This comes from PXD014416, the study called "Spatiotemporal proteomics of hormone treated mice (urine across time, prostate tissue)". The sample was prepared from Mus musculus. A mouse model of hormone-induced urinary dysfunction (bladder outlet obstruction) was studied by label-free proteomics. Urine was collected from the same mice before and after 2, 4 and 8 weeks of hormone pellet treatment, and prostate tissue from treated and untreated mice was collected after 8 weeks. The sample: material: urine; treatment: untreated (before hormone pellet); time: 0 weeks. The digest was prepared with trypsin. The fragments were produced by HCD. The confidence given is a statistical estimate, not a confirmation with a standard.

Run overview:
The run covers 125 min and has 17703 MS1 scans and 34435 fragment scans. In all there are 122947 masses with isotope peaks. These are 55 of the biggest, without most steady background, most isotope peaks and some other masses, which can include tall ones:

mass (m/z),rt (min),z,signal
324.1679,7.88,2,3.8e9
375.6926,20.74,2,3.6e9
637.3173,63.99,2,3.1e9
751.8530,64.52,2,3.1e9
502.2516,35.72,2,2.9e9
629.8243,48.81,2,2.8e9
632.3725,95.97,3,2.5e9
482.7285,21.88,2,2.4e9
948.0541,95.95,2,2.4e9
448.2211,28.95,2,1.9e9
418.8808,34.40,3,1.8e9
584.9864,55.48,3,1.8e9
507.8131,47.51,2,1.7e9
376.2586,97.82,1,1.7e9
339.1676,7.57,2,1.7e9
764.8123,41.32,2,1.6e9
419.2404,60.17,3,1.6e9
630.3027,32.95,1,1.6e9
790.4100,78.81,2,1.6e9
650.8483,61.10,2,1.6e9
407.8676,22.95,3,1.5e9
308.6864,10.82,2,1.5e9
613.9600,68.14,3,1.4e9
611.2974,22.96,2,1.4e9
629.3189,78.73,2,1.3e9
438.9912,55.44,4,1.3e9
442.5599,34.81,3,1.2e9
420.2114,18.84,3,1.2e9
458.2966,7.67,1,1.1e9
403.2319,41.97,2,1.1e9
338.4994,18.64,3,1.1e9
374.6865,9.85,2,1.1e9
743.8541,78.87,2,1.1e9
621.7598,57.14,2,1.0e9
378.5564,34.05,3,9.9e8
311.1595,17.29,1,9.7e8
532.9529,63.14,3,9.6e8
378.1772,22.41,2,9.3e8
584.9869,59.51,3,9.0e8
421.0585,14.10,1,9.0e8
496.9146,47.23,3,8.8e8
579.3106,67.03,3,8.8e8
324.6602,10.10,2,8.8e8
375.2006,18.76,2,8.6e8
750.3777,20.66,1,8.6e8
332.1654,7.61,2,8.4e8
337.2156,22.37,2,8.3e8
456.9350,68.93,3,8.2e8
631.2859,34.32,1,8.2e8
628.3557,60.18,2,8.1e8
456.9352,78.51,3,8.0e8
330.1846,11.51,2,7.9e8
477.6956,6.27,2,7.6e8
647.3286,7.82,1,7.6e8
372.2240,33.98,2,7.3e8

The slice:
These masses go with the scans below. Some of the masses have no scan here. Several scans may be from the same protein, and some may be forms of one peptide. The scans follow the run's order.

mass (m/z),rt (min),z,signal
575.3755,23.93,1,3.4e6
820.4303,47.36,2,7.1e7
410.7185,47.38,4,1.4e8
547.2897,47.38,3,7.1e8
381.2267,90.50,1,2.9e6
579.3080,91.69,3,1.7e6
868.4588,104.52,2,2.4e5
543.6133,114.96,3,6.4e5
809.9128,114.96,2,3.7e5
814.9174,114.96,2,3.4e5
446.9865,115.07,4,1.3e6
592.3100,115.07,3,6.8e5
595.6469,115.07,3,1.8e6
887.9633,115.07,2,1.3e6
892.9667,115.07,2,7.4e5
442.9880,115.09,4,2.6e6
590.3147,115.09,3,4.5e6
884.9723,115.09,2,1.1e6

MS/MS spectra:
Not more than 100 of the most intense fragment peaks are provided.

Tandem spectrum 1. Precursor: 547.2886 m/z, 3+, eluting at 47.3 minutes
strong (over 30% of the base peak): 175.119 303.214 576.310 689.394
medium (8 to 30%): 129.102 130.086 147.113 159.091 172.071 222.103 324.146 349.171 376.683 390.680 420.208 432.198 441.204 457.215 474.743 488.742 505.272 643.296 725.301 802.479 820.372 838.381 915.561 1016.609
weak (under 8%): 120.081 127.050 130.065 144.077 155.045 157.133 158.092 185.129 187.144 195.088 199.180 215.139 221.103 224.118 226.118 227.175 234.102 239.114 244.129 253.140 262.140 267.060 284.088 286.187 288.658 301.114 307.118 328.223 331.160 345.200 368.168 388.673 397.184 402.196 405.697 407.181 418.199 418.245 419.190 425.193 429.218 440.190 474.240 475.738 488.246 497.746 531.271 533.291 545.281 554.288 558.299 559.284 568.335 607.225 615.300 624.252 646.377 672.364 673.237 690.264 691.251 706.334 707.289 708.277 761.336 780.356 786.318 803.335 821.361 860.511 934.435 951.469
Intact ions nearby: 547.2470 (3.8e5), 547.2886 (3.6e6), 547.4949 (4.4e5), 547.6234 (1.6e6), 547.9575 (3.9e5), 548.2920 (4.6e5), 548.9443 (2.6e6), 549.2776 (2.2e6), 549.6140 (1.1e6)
Assignment: NGEWHTIILASDKR (almost certain, 99%)
Annotation: 144.077 (a2) | 155.045 (b2-NH3) | 157.133 (int LA-CO) | 158.092 (y1-NH3) | 159.091 (imm W) | 172.071 (b2) | 175.119 (y1) | 185.129 (int LA) | 187.144 (int TI-CO) | 199.180 (int II-CO) | 215.139 (int TI) | 221.103 (int HT-H2O) | 227.175 (int II) | 239.114 (int HT) | 244.129 (int DK) | 253.140 (y4++) | 284.088 (b3-NH3) | 286.187 (y2-NH3) | 288.658 (y5++) | 301.114 (b3) | 303.214 (y2) | 324.146 (int WH) | 328.223 (int TII) | 331.160 (int SDK) | 345.200 (y6++) | 402.196 (int ASDK) | 407.181 (int WHT-H2O) | 418.245 (y3) | 425.193 (int WHT) | 488.246 (y4-NH3) | 505.272 (y4) | 558.299 (y5-H2O) | 559.284 (y5-NH3) | 568.335 (y10-H2O++) | 576.310 (y5) | 607.225 (b5-NH3) | 624.252 (b5) | 672.364 (y6-NH3) | 689.394 (y6) | 707.289 (b6-H2O) | 708.277 (b6-NH3) | 725.301 (b6) | 802.479 (y7) | 820.372 (b7-H2O) | 821.361 (b7-NH3) | 838.381 (b7) | 915.561 (y8) | 934.435 (b8-NH3) | 951.469 (b8) | 1016.609 (y9)

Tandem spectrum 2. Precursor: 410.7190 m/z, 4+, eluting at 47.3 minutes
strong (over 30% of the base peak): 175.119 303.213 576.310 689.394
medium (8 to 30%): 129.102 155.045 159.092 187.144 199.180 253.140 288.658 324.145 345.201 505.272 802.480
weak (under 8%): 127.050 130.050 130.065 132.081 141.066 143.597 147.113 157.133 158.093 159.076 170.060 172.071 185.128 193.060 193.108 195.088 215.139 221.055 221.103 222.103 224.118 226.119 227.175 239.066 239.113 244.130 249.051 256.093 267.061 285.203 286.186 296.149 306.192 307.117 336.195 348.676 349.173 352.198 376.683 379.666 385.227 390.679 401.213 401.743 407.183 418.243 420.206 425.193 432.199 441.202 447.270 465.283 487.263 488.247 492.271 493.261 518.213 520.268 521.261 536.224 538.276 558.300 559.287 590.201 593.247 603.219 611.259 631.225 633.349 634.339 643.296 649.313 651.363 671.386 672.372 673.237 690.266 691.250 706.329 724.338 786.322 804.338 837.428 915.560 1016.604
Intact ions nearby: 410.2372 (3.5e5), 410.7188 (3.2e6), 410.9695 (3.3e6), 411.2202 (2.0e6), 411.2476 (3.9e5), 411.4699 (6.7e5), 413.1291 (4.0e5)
The same neutral mass as scan 1, at another charge and at about the same time. The peaks in common include that scan's y4++, y5, y5++, y6, y6++, y7, y8 and y9.
Assignment: NGEWHTIILASDKR (almost certain, 99%)
Annotation: 141.066 (int AS-H2O) | 143.597 (y2-NH3++) | 155.045 (b2-NH3) | 157.133 (int LA-CO) | 158.093 (y1-NH3) | 159.076 (int AS) | 159.092 (imm W) | 172.071 (b2) | 175.119 (y1) | 185.128 (int LA) | 187.144 (int TI-CO) | 199.180 (int II-CO) | 215.139 (int TI) | 221.103 (int HT-H2O) | 227.175 (int II) | 239.113 (int HT) | 244.130 (int DK) | 253.140 (y4++) | 285.203 (y2-H2O) | 286.186 (y2-NH3) | 288.658 (y5++) | 296.149 (int WH-CO) | 303.213 (y2) | 324.145 (int WH) | 336.195 (y6-H2O++) | 345.201 (y6++) | 352.198 (int HTI) | 385.227 (y10+++) | 401.213 (y3-NH3) | 401.743 (y7++) | 407.183 (int WHT-H2O) | 418.243 (y3) | 425.193 (int WHT) | 465.283 (int HTII) | 487.263 (y4-H2O) | 488.247 (y4-NH3) | 505.272 (y4) | 538.276 (int WHTI) | 558.300 (y5-H2O) | 559.287 (y5-NH3) | 576.310 (y5) | 671.386 (y6-H2O) | 672.372 (y6-NH3) | 689.394 (y6) | 802.480 (y7) | 915.560 (y8) | 1016.604 (y9)

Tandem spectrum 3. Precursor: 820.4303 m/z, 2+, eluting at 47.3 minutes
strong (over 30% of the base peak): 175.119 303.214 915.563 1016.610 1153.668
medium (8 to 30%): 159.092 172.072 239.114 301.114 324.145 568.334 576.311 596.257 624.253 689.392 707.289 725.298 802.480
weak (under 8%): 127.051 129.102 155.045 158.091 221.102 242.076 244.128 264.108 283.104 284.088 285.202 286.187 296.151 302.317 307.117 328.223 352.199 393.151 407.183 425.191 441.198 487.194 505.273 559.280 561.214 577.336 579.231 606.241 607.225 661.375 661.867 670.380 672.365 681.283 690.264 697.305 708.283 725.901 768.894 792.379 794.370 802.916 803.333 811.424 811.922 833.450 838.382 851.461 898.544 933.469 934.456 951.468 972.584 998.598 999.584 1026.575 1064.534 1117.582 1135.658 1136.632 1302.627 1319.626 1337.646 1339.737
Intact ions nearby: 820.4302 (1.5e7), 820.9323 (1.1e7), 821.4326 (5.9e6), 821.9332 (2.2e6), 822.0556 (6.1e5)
The same neutral mass as scan 2, in a different charge state and at about the same time. The peaks in common include that scan's y1, y2, y4, y5, y6, y7, y8 and y9.
Assignment: NGEWHTIILASDKR (almost certain, 99%)
Annotation: 155.045 (b2-NH3) | 158.091 (y1-NH3) | 159.092 (imm W) | 172.072 (b2) | 175.119 (y1) | 221.102 (int HT-H2O) | 239.114 (int HT) | 244.128 (int DK) | 283.104 (b3-H2O) | 284.088 (b3-NH3) | 285.202 (y2-H2O) | 286.187 (y2-NH3) | 296.151 (int WH-CO) | 301.114 (b3) | 303.214 (y2) | 324.145 (int WH) | 328.223 (int TII) | 352.199 (int HTI) | 407.183 (int WHT-H2O) | 425.191 (int WHT) | 487.194 (b4) | 505.273 (y4) | 559.280 (y5-NH3) | 568.334 (y10-H2O++) | 576.311 (y5) | 577.336 (y10++) | 596.257 (a5) | 606.241 (b5-H2O) | 607.225 (b5-NH3) | 624.253 (b5) | 661.375 (y11-H2O++) | 661.867 (y11-NH3++) | 670.380 (y11++) | 672.365 (y6-NH3) | 689.392 (y6) | 697.305 (a6) | 707.289 (b6-H2O) | 725.298 (b6) | 725.901 (y12-H2O++) | 802.480 (y7) | 811.424 (parent-H2O++) | 811.922 (parent-NH3++) | 838.382 (b7) | 898.544 (y8-NH3) | 915.563 (y8) | 951.468 (b8) | 998.598 (y9-H2O) | 999.584 (y9-NH3) | 1016.610 (y9) | 1117.582 (b10-H2O) | 1135.658 (y10-H2O) | 1136.632 (y10-NH3) | 1153.668 (y10) | 1319.626 (b12-H2O) | 1337.646 (b12) | 1339.737 (y11)

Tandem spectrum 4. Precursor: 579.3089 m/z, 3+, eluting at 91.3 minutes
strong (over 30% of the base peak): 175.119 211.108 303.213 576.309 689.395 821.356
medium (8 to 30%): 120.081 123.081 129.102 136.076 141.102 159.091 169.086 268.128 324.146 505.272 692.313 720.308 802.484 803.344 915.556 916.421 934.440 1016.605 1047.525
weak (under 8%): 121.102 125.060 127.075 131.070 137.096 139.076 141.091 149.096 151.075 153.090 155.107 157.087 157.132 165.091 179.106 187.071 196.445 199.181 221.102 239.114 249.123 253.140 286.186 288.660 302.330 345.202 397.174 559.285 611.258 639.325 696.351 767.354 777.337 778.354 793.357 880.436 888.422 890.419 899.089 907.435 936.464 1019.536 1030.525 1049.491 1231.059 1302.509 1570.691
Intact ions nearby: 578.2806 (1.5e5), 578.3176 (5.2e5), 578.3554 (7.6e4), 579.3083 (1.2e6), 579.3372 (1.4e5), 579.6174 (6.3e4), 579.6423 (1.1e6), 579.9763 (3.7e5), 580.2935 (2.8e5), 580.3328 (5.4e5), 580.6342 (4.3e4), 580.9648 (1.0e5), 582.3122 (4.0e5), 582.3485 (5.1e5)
Relative to scan 2, the neutral mass is about 96.06 Da heavier. Recurring here: that scan's y4++, y5, y5++, y6, y6++, y7, y8 and y9. Shifted by that mass: that scan's b2 to 268.128 (b3 here).
Assignment: IN[-17.0265]GEWHTIILASDKR (more likely than not, 75%)
Annotation: 159.091 (imm W) | 175.119 (y1) | 187.071 (int GE) | 211.108 (b2) | 221.102 (int HT-H2O) | 239.114 (int HT) | 253.140 (y4++) | 268.128 (b3) | 286.186 (y2-NH3) | 288.660 (y5++) | 303.213 (y2) | 324.146 (int WH) | 345.202 (y6++) | 397.174 (b4) | 505.272 (y4) | 559.285 (y5-NH3) | 576.309 (y5) | 689.395 (y6) | 692.313 (a6) | 720.308 (b6) | 793.357 (a7) | 802.484 (y7) | 803.344 (b7-H2O) | 821.356 (b7) | 915.556 (y8) | 916.421 (b8-H2O) | 934.440 (b8) | 1016.605 (y9) | 1019.536 (a9) | 1047.525 (b9)

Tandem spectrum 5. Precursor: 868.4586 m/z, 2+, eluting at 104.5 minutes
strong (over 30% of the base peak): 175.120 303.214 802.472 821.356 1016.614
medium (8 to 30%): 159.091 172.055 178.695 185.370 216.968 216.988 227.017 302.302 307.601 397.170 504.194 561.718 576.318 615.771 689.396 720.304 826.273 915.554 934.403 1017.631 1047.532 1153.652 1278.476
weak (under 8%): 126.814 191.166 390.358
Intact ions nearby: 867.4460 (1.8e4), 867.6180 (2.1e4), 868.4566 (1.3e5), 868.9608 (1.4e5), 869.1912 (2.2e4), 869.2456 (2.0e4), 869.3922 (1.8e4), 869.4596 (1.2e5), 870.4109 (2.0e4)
Relative to scan 2, the neutral mass is about 96.06 Da heavier. Recurring here: scan 2's y1, y2, y5, y6, y7, y8 and y9.
Assignment: IN[-17.0265]GEWHTIILASDKR (more likely than not, 70%)
Annotation: 159.091 (imm W) | 175.120 (y1) | 303.214 (y2) | 397.170 (b4) | 576.318 (y5) | 689.396 (y6) | 720.304 (b6) | 802.472 (y7) | 821.356 (b7) | 915.554 (y8) | 1016.614 (y9) | 1047.532 (b9) | 1153.652 (y10)

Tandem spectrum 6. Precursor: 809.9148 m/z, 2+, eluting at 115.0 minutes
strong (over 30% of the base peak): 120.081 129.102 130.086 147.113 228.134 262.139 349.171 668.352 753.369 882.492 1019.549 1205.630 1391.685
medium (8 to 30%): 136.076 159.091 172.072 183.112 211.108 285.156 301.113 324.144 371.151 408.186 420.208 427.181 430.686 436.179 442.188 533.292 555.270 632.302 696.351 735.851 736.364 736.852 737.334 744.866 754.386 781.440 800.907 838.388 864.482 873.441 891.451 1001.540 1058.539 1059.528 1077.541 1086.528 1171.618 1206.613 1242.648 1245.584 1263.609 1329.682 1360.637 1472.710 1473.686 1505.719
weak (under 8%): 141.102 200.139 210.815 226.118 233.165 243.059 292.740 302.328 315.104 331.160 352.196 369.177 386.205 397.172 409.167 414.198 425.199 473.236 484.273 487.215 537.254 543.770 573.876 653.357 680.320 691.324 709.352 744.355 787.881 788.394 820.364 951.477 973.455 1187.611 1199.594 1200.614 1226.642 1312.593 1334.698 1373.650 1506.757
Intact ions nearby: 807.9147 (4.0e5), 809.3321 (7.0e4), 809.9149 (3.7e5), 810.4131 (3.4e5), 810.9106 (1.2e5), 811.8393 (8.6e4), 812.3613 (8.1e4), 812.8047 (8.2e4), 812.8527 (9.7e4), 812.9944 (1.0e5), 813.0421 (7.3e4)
Assignment: no confident match

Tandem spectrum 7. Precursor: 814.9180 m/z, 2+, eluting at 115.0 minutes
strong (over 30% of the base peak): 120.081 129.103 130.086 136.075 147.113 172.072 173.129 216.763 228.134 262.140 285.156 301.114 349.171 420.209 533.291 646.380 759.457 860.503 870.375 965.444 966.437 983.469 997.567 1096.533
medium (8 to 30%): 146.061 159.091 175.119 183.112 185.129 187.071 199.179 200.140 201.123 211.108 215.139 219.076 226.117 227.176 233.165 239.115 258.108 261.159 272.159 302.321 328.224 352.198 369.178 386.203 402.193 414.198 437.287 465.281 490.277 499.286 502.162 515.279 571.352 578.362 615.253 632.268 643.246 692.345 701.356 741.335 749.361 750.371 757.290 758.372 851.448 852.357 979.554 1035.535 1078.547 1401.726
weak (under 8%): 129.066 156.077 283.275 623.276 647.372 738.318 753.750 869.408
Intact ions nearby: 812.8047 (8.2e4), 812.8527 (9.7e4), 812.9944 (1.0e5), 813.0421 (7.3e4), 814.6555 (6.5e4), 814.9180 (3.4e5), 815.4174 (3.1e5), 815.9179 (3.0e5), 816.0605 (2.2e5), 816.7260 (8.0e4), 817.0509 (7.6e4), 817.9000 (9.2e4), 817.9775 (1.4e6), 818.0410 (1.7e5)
Assignment: INGEW[+31.9898]HTIILASDK (highly likely, 90%)
Annotation: 129.103 (y1-H2O) | 130.086 (y1-NH3) | 147.113 (y1) | 159.091 (imm W) | 172.072 (int NG) | 185.129 (int LA) | 187.071 (int GE) | 199.179 (int II-CO) | 200.140 (a2) | 211.108 (b2-NH3) | 215.139 (int TI) | 227.176 (int II) | 228.134 (b2) | 239.115 (int HT) | 262.140 (y2) | 272.159 (int LAS) | 285.156 (b3) | 301.114 (int NGE) | 328.224 (int TII) | 349.171 (y3) | 352.198 (int HTI) | 386.203 (a4) | 402.193 (y4-H2O) | 414.198 (b4) | 420.209 (y4) | 465.281 (int HTII) | 490.277 (y9-H2O++) | 499.286 (y9++) | 515.279 (y5-H2O) | 533.291 (y5) | 632.268 (b5) | 646.380 (y6) | 692.345 (y12-H2O++) | 701.356 (y12++) | 749.361 (y13-H2O++) | 758.372 (y13++) | 759.457 (y7) | 852.357 (b7-H2O) | 860.503 (y8) | 870.375 (b7) | 965.444 (b8-H2O) | 966.437 (b8-NH3) | 979.554 (y9-H2O) | 983.469 (b8) | 997.567 (y9) | 1078.547 (b9-H2O) | 1096.533 (b9) | 1401.726 (y12)

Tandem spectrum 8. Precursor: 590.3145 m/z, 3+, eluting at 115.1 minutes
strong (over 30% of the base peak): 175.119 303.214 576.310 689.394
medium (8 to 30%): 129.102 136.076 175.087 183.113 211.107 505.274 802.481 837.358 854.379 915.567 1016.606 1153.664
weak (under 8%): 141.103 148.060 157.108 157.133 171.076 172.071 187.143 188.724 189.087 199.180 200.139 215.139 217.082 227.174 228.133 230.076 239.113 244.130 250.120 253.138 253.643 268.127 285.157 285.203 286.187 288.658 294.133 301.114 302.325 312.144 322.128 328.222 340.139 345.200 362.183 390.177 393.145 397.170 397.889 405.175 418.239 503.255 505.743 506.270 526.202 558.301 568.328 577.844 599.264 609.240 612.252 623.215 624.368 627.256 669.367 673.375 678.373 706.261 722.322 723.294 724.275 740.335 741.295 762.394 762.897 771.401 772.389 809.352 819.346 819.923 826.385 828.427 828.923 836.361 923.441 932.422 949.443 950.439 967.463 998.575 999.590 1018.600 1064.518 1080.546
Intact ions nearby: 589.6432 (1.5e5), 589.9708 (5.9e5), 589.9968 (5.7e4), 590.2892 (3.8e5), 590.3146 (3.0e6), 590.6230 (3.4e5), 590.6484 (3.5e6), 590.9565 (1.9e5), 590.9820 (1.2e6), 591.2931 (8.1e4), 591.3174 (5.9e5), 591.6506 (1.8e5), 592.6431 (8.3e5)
Compared with scan 2, this peptide measures about 129.07 Da heavier. Recurring here: that scan's y4++, y5, y5++, y6, y6++, y7, y8 and y9.
Assignment: INGEW[+15.9949]HTIILASDKR (highly likely, 90%)
Annotation: 157.108 (y1-H2O) | 172.071 (int NG) | 175.119 (y1) | 187.143 (int TI-CO) | 199.180 (int II-CO) | 200.139 (a2) | 211.107 (b2-NH3) | 215.139 (int TI) | 227.174 (int II) | 228.133 (b2) | 239.113 (int HT) | 244.130 (int DK) | 253.138 (y4++) | 268.127 (b3-NH3) | 285.157 (b3) | 285.203 (y2-H2O) | 286.187 (y2-NH3) | 288.658 (y5++) | 301.114 (int NGE) | 303.214 (y2) | 312.144 (int W[+15.9949]H-CO) | 328.222 (int TII) | 340.139 (int W[+15.9949]H) | 345.200 (y6++) | 397.170 (b4-NH3) | 418.239 (y3) | 505.274 (y4) | 526.202 (int GEW[+15.9949]H) | 558.301 (y5-H2O) | 568.328 (y10-H2O++) | 576.310 (y5) | 669.367 (y11-H2O++) | 678.373 (y11++) | 689.394 (y6) | 762.394 (y13-H2O++) | 762.897 (y13-NH3++) | 771.401 (y13++) | 802.481 (y7) | 819.923 (y14-NH3++) | 826.385 (a7) | 828.427 (y14++) | 836.361 (b7-H2O) | 837.358 (b7-NH3) | 854.379 (b7) | 915.567 (y8) | 949.443 (b8-H2O) | 950.439 (b8-NH3) | 967.463 (b8) | 999.590 (y9-NH3) | 1016.606 (y9) | 1080.546 (b9) | 1153.664 (y10)

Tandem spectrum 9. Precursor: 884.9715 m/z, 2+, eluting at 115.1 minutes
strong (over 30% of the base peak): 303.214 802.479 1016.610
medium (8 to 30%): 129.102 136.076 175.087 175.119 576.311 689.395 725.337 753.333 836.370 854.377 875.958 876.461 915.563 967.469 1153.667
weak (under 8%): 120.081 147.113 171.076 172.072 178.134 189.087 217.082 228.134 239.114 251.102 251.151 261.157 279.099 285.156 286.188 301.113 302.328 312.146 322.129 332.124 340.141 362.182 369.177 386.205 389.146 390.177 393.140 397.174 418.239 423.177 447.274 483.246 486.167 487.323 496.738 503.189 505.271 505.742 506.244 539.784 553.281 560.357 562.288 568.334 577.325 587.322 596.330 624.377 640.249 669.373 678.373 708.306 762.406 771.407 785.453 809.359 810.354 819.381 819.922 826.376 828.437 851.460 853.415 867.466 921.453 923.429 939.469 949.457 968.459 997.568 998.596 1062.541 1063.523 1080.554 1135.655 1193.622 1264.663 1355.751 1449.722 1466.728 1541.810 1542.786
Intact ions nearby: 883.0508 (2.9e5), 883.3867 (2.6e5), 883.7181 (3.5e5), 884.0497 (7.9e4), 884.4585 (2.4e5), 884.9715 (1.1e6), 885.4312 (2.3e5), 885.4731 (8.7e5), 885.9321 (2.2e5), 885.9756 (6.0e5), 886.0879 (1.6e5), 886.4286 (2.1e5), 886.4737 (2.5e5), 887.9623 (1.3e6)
The same neutral mass as scan 8, at another charge and at about the same time. Recurring here: that scan's y6, y7, y8, y9, y10, y11++, y13++ and y14++.
Assignment: INGEW[+15.9949]HTIILASDKR (highly likely, 90%)
Annotation: 172.072 (int NG) | 175.119 (y1) | 228.134 (b2) | 239.114 (int HT) | 285.156 (b3) | 286.188 (y2-NH3) | 301.113 (int NGE) | 303.214 (y2) | 312.146 (int W[+15.9949]H-CO) | 332.124 (int EW[+15.9949]) | 340.141 (int W[+15.9949]H) | 389.146 (int GEW[+15.9949]) | 397.174 (b4-NH3) | 418.239 (y3) | 503.189 (int NGEW[+15.9949]) | 505.271 (y4) | 568.334 (y10-H2O++) | 576.311 (y5) | 669.373 (y11-H2O++) | 678.373 (y11++) | 689.395 (y6) | 725.337 (a6) | 753.333 (b6) | 762.406 (y13-H2O++) | 771.407 (y13++) | 785.453 (y7-NH3) | 802.479 (y7) | 819.922 (y14-NH3++) | 828.437 (y14++) | 836.370 (b7-H2O) | 854.377 (b7) | 875.958 (parent-H2O++) | 876.461 (parent-NH3++) | 915.563 (y8) | 939.469 (a8) | 949.457 (b8-H2O) | 967.469 (b8) | 998.596 (y9-H2O) | 1016.610 (y9) | 1062.541 (b9-H2O) | 1063.523 (b9-NH3) | 1080.554 (b9) | 1135.655 (y10-H2O) | 1153.667 (y10) | 1193.622 (b10) | 1264.663 (b11) | 1355.751 (y11) | 1466.728 (b13) | 1541.810 (y13)

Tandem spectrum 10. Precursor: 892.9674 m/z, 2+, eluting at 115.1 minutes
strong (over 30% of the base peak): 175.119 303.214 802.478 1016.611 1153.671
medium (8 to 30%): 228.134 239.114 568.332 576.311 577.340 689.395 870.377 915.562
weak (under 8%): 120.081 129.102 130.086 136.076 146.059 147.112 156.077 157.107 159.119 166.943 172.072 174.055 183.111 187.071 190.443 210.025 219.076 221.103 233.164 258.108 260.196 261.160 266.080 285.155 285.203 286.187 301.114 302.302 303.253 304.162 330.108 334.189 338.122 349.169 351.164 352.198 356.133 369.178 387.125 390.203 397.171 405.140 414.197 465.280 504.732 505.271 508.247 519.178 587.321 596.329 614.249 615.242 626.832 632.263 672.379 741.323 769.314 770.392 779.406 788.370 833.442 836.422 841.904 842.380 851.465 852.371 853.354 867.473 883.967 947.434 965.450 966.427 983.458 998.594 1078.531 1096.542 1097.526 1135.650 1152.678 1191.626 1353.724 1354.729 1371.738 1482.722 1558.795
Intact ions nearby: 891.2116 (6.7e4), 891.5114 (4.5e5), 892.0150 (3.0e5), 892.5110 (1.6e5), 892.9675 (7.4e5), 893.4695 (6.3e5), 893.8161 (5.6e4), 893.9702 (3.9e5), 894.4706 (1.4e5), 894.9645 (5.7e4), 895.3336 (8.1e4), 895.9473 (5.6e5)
Against scan 7, the neutral mass is about 156.10 Da heavier. The peaks in common include scan 7's b2, b3, b4, b5, b7, b8 and b9. Moved by the same mass: scan 7's y1 to 303.214 (y2 here), y3 to 505.271 (y4 here), y4 to 576.311 (y5 here), y5 to 689.395 (y6 here), y6 to 802.478 (y7 here).
Assignment: INGEW[+31.9898]HTIILASDKR (highly likely, 90%)
Annotation: 157.107 (y1-H2O) | 172.072 (int NG) | 175.119 (y1) | 187.071 (int GE) | 221.103 (int HT-H2O) | 228.134 (b2) | 239.114 (int HT) | 285.155 (b3) | 285.203 (y2-H2O) | 286.187 (y2-NH3) | 301.114 (int NGE) | 303.214 (y2) | 334.189 (int HTI-H2O) | 352.198 (int HTI) | 356.133 (int W[+31.9898]H) | 397.171 (b4-NH3) | 405.140 (int GEW[+31.9898]) | 414.197 (b4) | 465.280 (int HTII) | 505.271 (y4) | 568.332 (y10-H2O++) | 576.311 (y5) | 577.340 (y10++) | 615.242 (b5-NH3) | 632.263 (b5) | 689.395 (y6) | 770.392 (y13-H2O++) | 779.406 (y13++) | 802.478 (y7) | 836.422 (y14++) | 842.380 (a7) | 852.371 (b7-H2O) | 853.354 (b7-NH3) | 870.377 (b7) | 883.967 (parent-H2O++) | 915.562 (y8) | 965.450 (b8-H2O) | 966.427 (b8-NH3) | 983.458 (b8) | 998.594 (y9-H2O) | 1016.611 (y9) | 1078.531 (b9-H2O) | 1096.542 (b9) | 1135.650 (y10-H2O) | 1153.671 (y10) | 1191.626 (b10-H2O) | 1353.724 (y11-H2O) | 1371.738 (y11) | 1482.722 (b13)

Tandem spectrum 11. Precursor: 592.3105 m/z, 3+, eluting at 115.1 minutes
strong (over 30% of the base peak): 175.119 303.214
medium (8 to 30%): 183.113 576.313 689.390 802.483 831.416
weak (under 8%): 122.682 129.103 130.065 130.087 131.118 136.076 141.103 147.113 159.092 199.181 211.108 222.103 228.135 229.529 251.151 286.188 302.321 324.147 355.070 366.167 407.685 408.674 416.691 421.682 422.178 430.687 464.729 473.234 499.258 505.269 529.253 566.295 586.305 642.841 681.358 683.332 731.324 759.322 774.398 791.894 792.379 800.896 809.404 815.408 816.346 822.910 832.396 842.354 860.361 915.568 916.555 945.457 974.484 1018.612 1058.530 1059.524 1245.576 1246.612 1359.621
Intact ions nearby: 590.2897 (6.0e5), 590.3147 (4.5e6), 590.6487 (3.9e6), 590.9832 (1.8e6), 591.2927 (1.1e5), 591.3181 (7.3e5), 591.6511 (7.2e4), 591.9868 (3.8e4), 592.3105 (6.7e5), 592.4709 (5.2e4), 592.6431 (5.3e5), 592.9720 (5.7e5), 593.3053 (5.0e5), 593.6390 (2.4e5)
Relative to scan 9, the neutral mass is about 5.98 Da heavier. The peaks in common include scan 9's b2, y1, y2, y4, y5, y6, y7 and y8. Shifted by that mass, divided by the ion's charge: scan 9's b6 to 759.322, b7 to 860.361, y13++ to 774.398, y14++ to 831.416.
Assignment: INGEWHTIILASDKR, carrying a sodium ion in place of a proton (+21.982 Da) at an undetermined site (highly likely, 90%)
Annotation: 159.092 (imm W) | 175.119 (y1) | 211.108 (b2-NH3) | 228.135 (b2) | 286.188 (y2-NH3) | 303.214 (y2) | 324.147 (int WH) | 421.682 (b7-H2O++) | 422.178 (b7-NH3++) | 430.687 (b7++) | 505.269 (y4) | 576.313 (y5) | 586.305 (parent-H2O+++) | 689.390 (y6) | 731.324 (a6) | 759.322 (b6) | 774.398 (y13++) | 791.894 (b14-H2O++) | 792.379 (b14-NH3++) | 800.896 (b14++) | 802.483 (y7) | 822.910 (y14-NH3++) | 831.416 (y14++) | 842.354 (b7-H2O) | 860.361 (b7) | 915.568 (y8)

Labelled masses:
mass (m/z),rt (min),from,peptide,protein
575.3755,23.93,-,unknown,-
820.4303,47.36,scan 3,NGEWHTIILASDKR,Mup11 (or a close relative)
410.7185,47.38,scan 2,NGEWHTIILASDKR,Mup11 (or a close relative)
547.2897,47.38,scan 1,NGEWHTIILASDKR,Mup11 (or a close relative)
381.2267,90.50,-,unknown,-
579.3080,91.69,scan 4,IN[-17.0265]GEWHTIILASDKR (uncertain),"Mup11 (or a close relative), if the peptide is right"
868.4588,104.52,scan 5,IN[-17.0265]GEWHTIILASDKR (uncertain),"Mup11 (or a close relative), if the peptide is right"
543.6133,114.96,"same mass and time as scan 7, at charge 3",INGEW[+31.9898]HTIILASDK,Mup11 (or a close relative)
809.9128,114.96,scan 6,unknown,-
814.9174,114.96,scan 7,INGEW[+31.9898]HTIILASDK,Mup11 (or a close relative)
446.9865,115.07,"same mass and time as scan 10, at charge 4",INGEW[+31.9898]HTIILASDKR,Mup11 (or a close relative)
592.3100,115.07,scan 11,INGEWHTIILASDKR with a sodium ion in place of a proton (+21.982 Da); the site is not settled,Mup11 (or a close relative)
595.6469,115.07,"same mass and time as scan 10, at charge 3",INGEW[+31.9898]HTIILASDKR,Mup11 (or a close relative)
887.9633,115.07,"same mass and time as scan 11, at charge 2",INGEWHTIILASDKR with a sodium ion in place of a proton (+21.982 Da) (unlocalised),Mup11 (or a close relative)
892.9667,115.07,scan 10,INGEW[+31.9898]HTIILASDKR,Mup11 (or a close relative)
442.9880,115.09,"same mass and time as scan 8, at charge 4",INGEW[+15.9949]HTIILASDKR,Mup11 (or a close relative)
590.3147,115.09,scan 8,INGEW[+15.9949]HTIILASDKR,Mup11 (or a close relative)
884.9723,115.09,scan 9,INGEW[+15.9949]HTIILASDKR,Mup11 (or a close relative)

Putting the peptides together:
- Scans 1, 2, 3, 7, 8, 9, 10 and 11: 3 peptides of Major urinary protein 11 (Mup11, P04938). These scans cover residues 34-48 of its 181 residues. Each could also come from a close relative. Scans 4 and 5 may belong here too.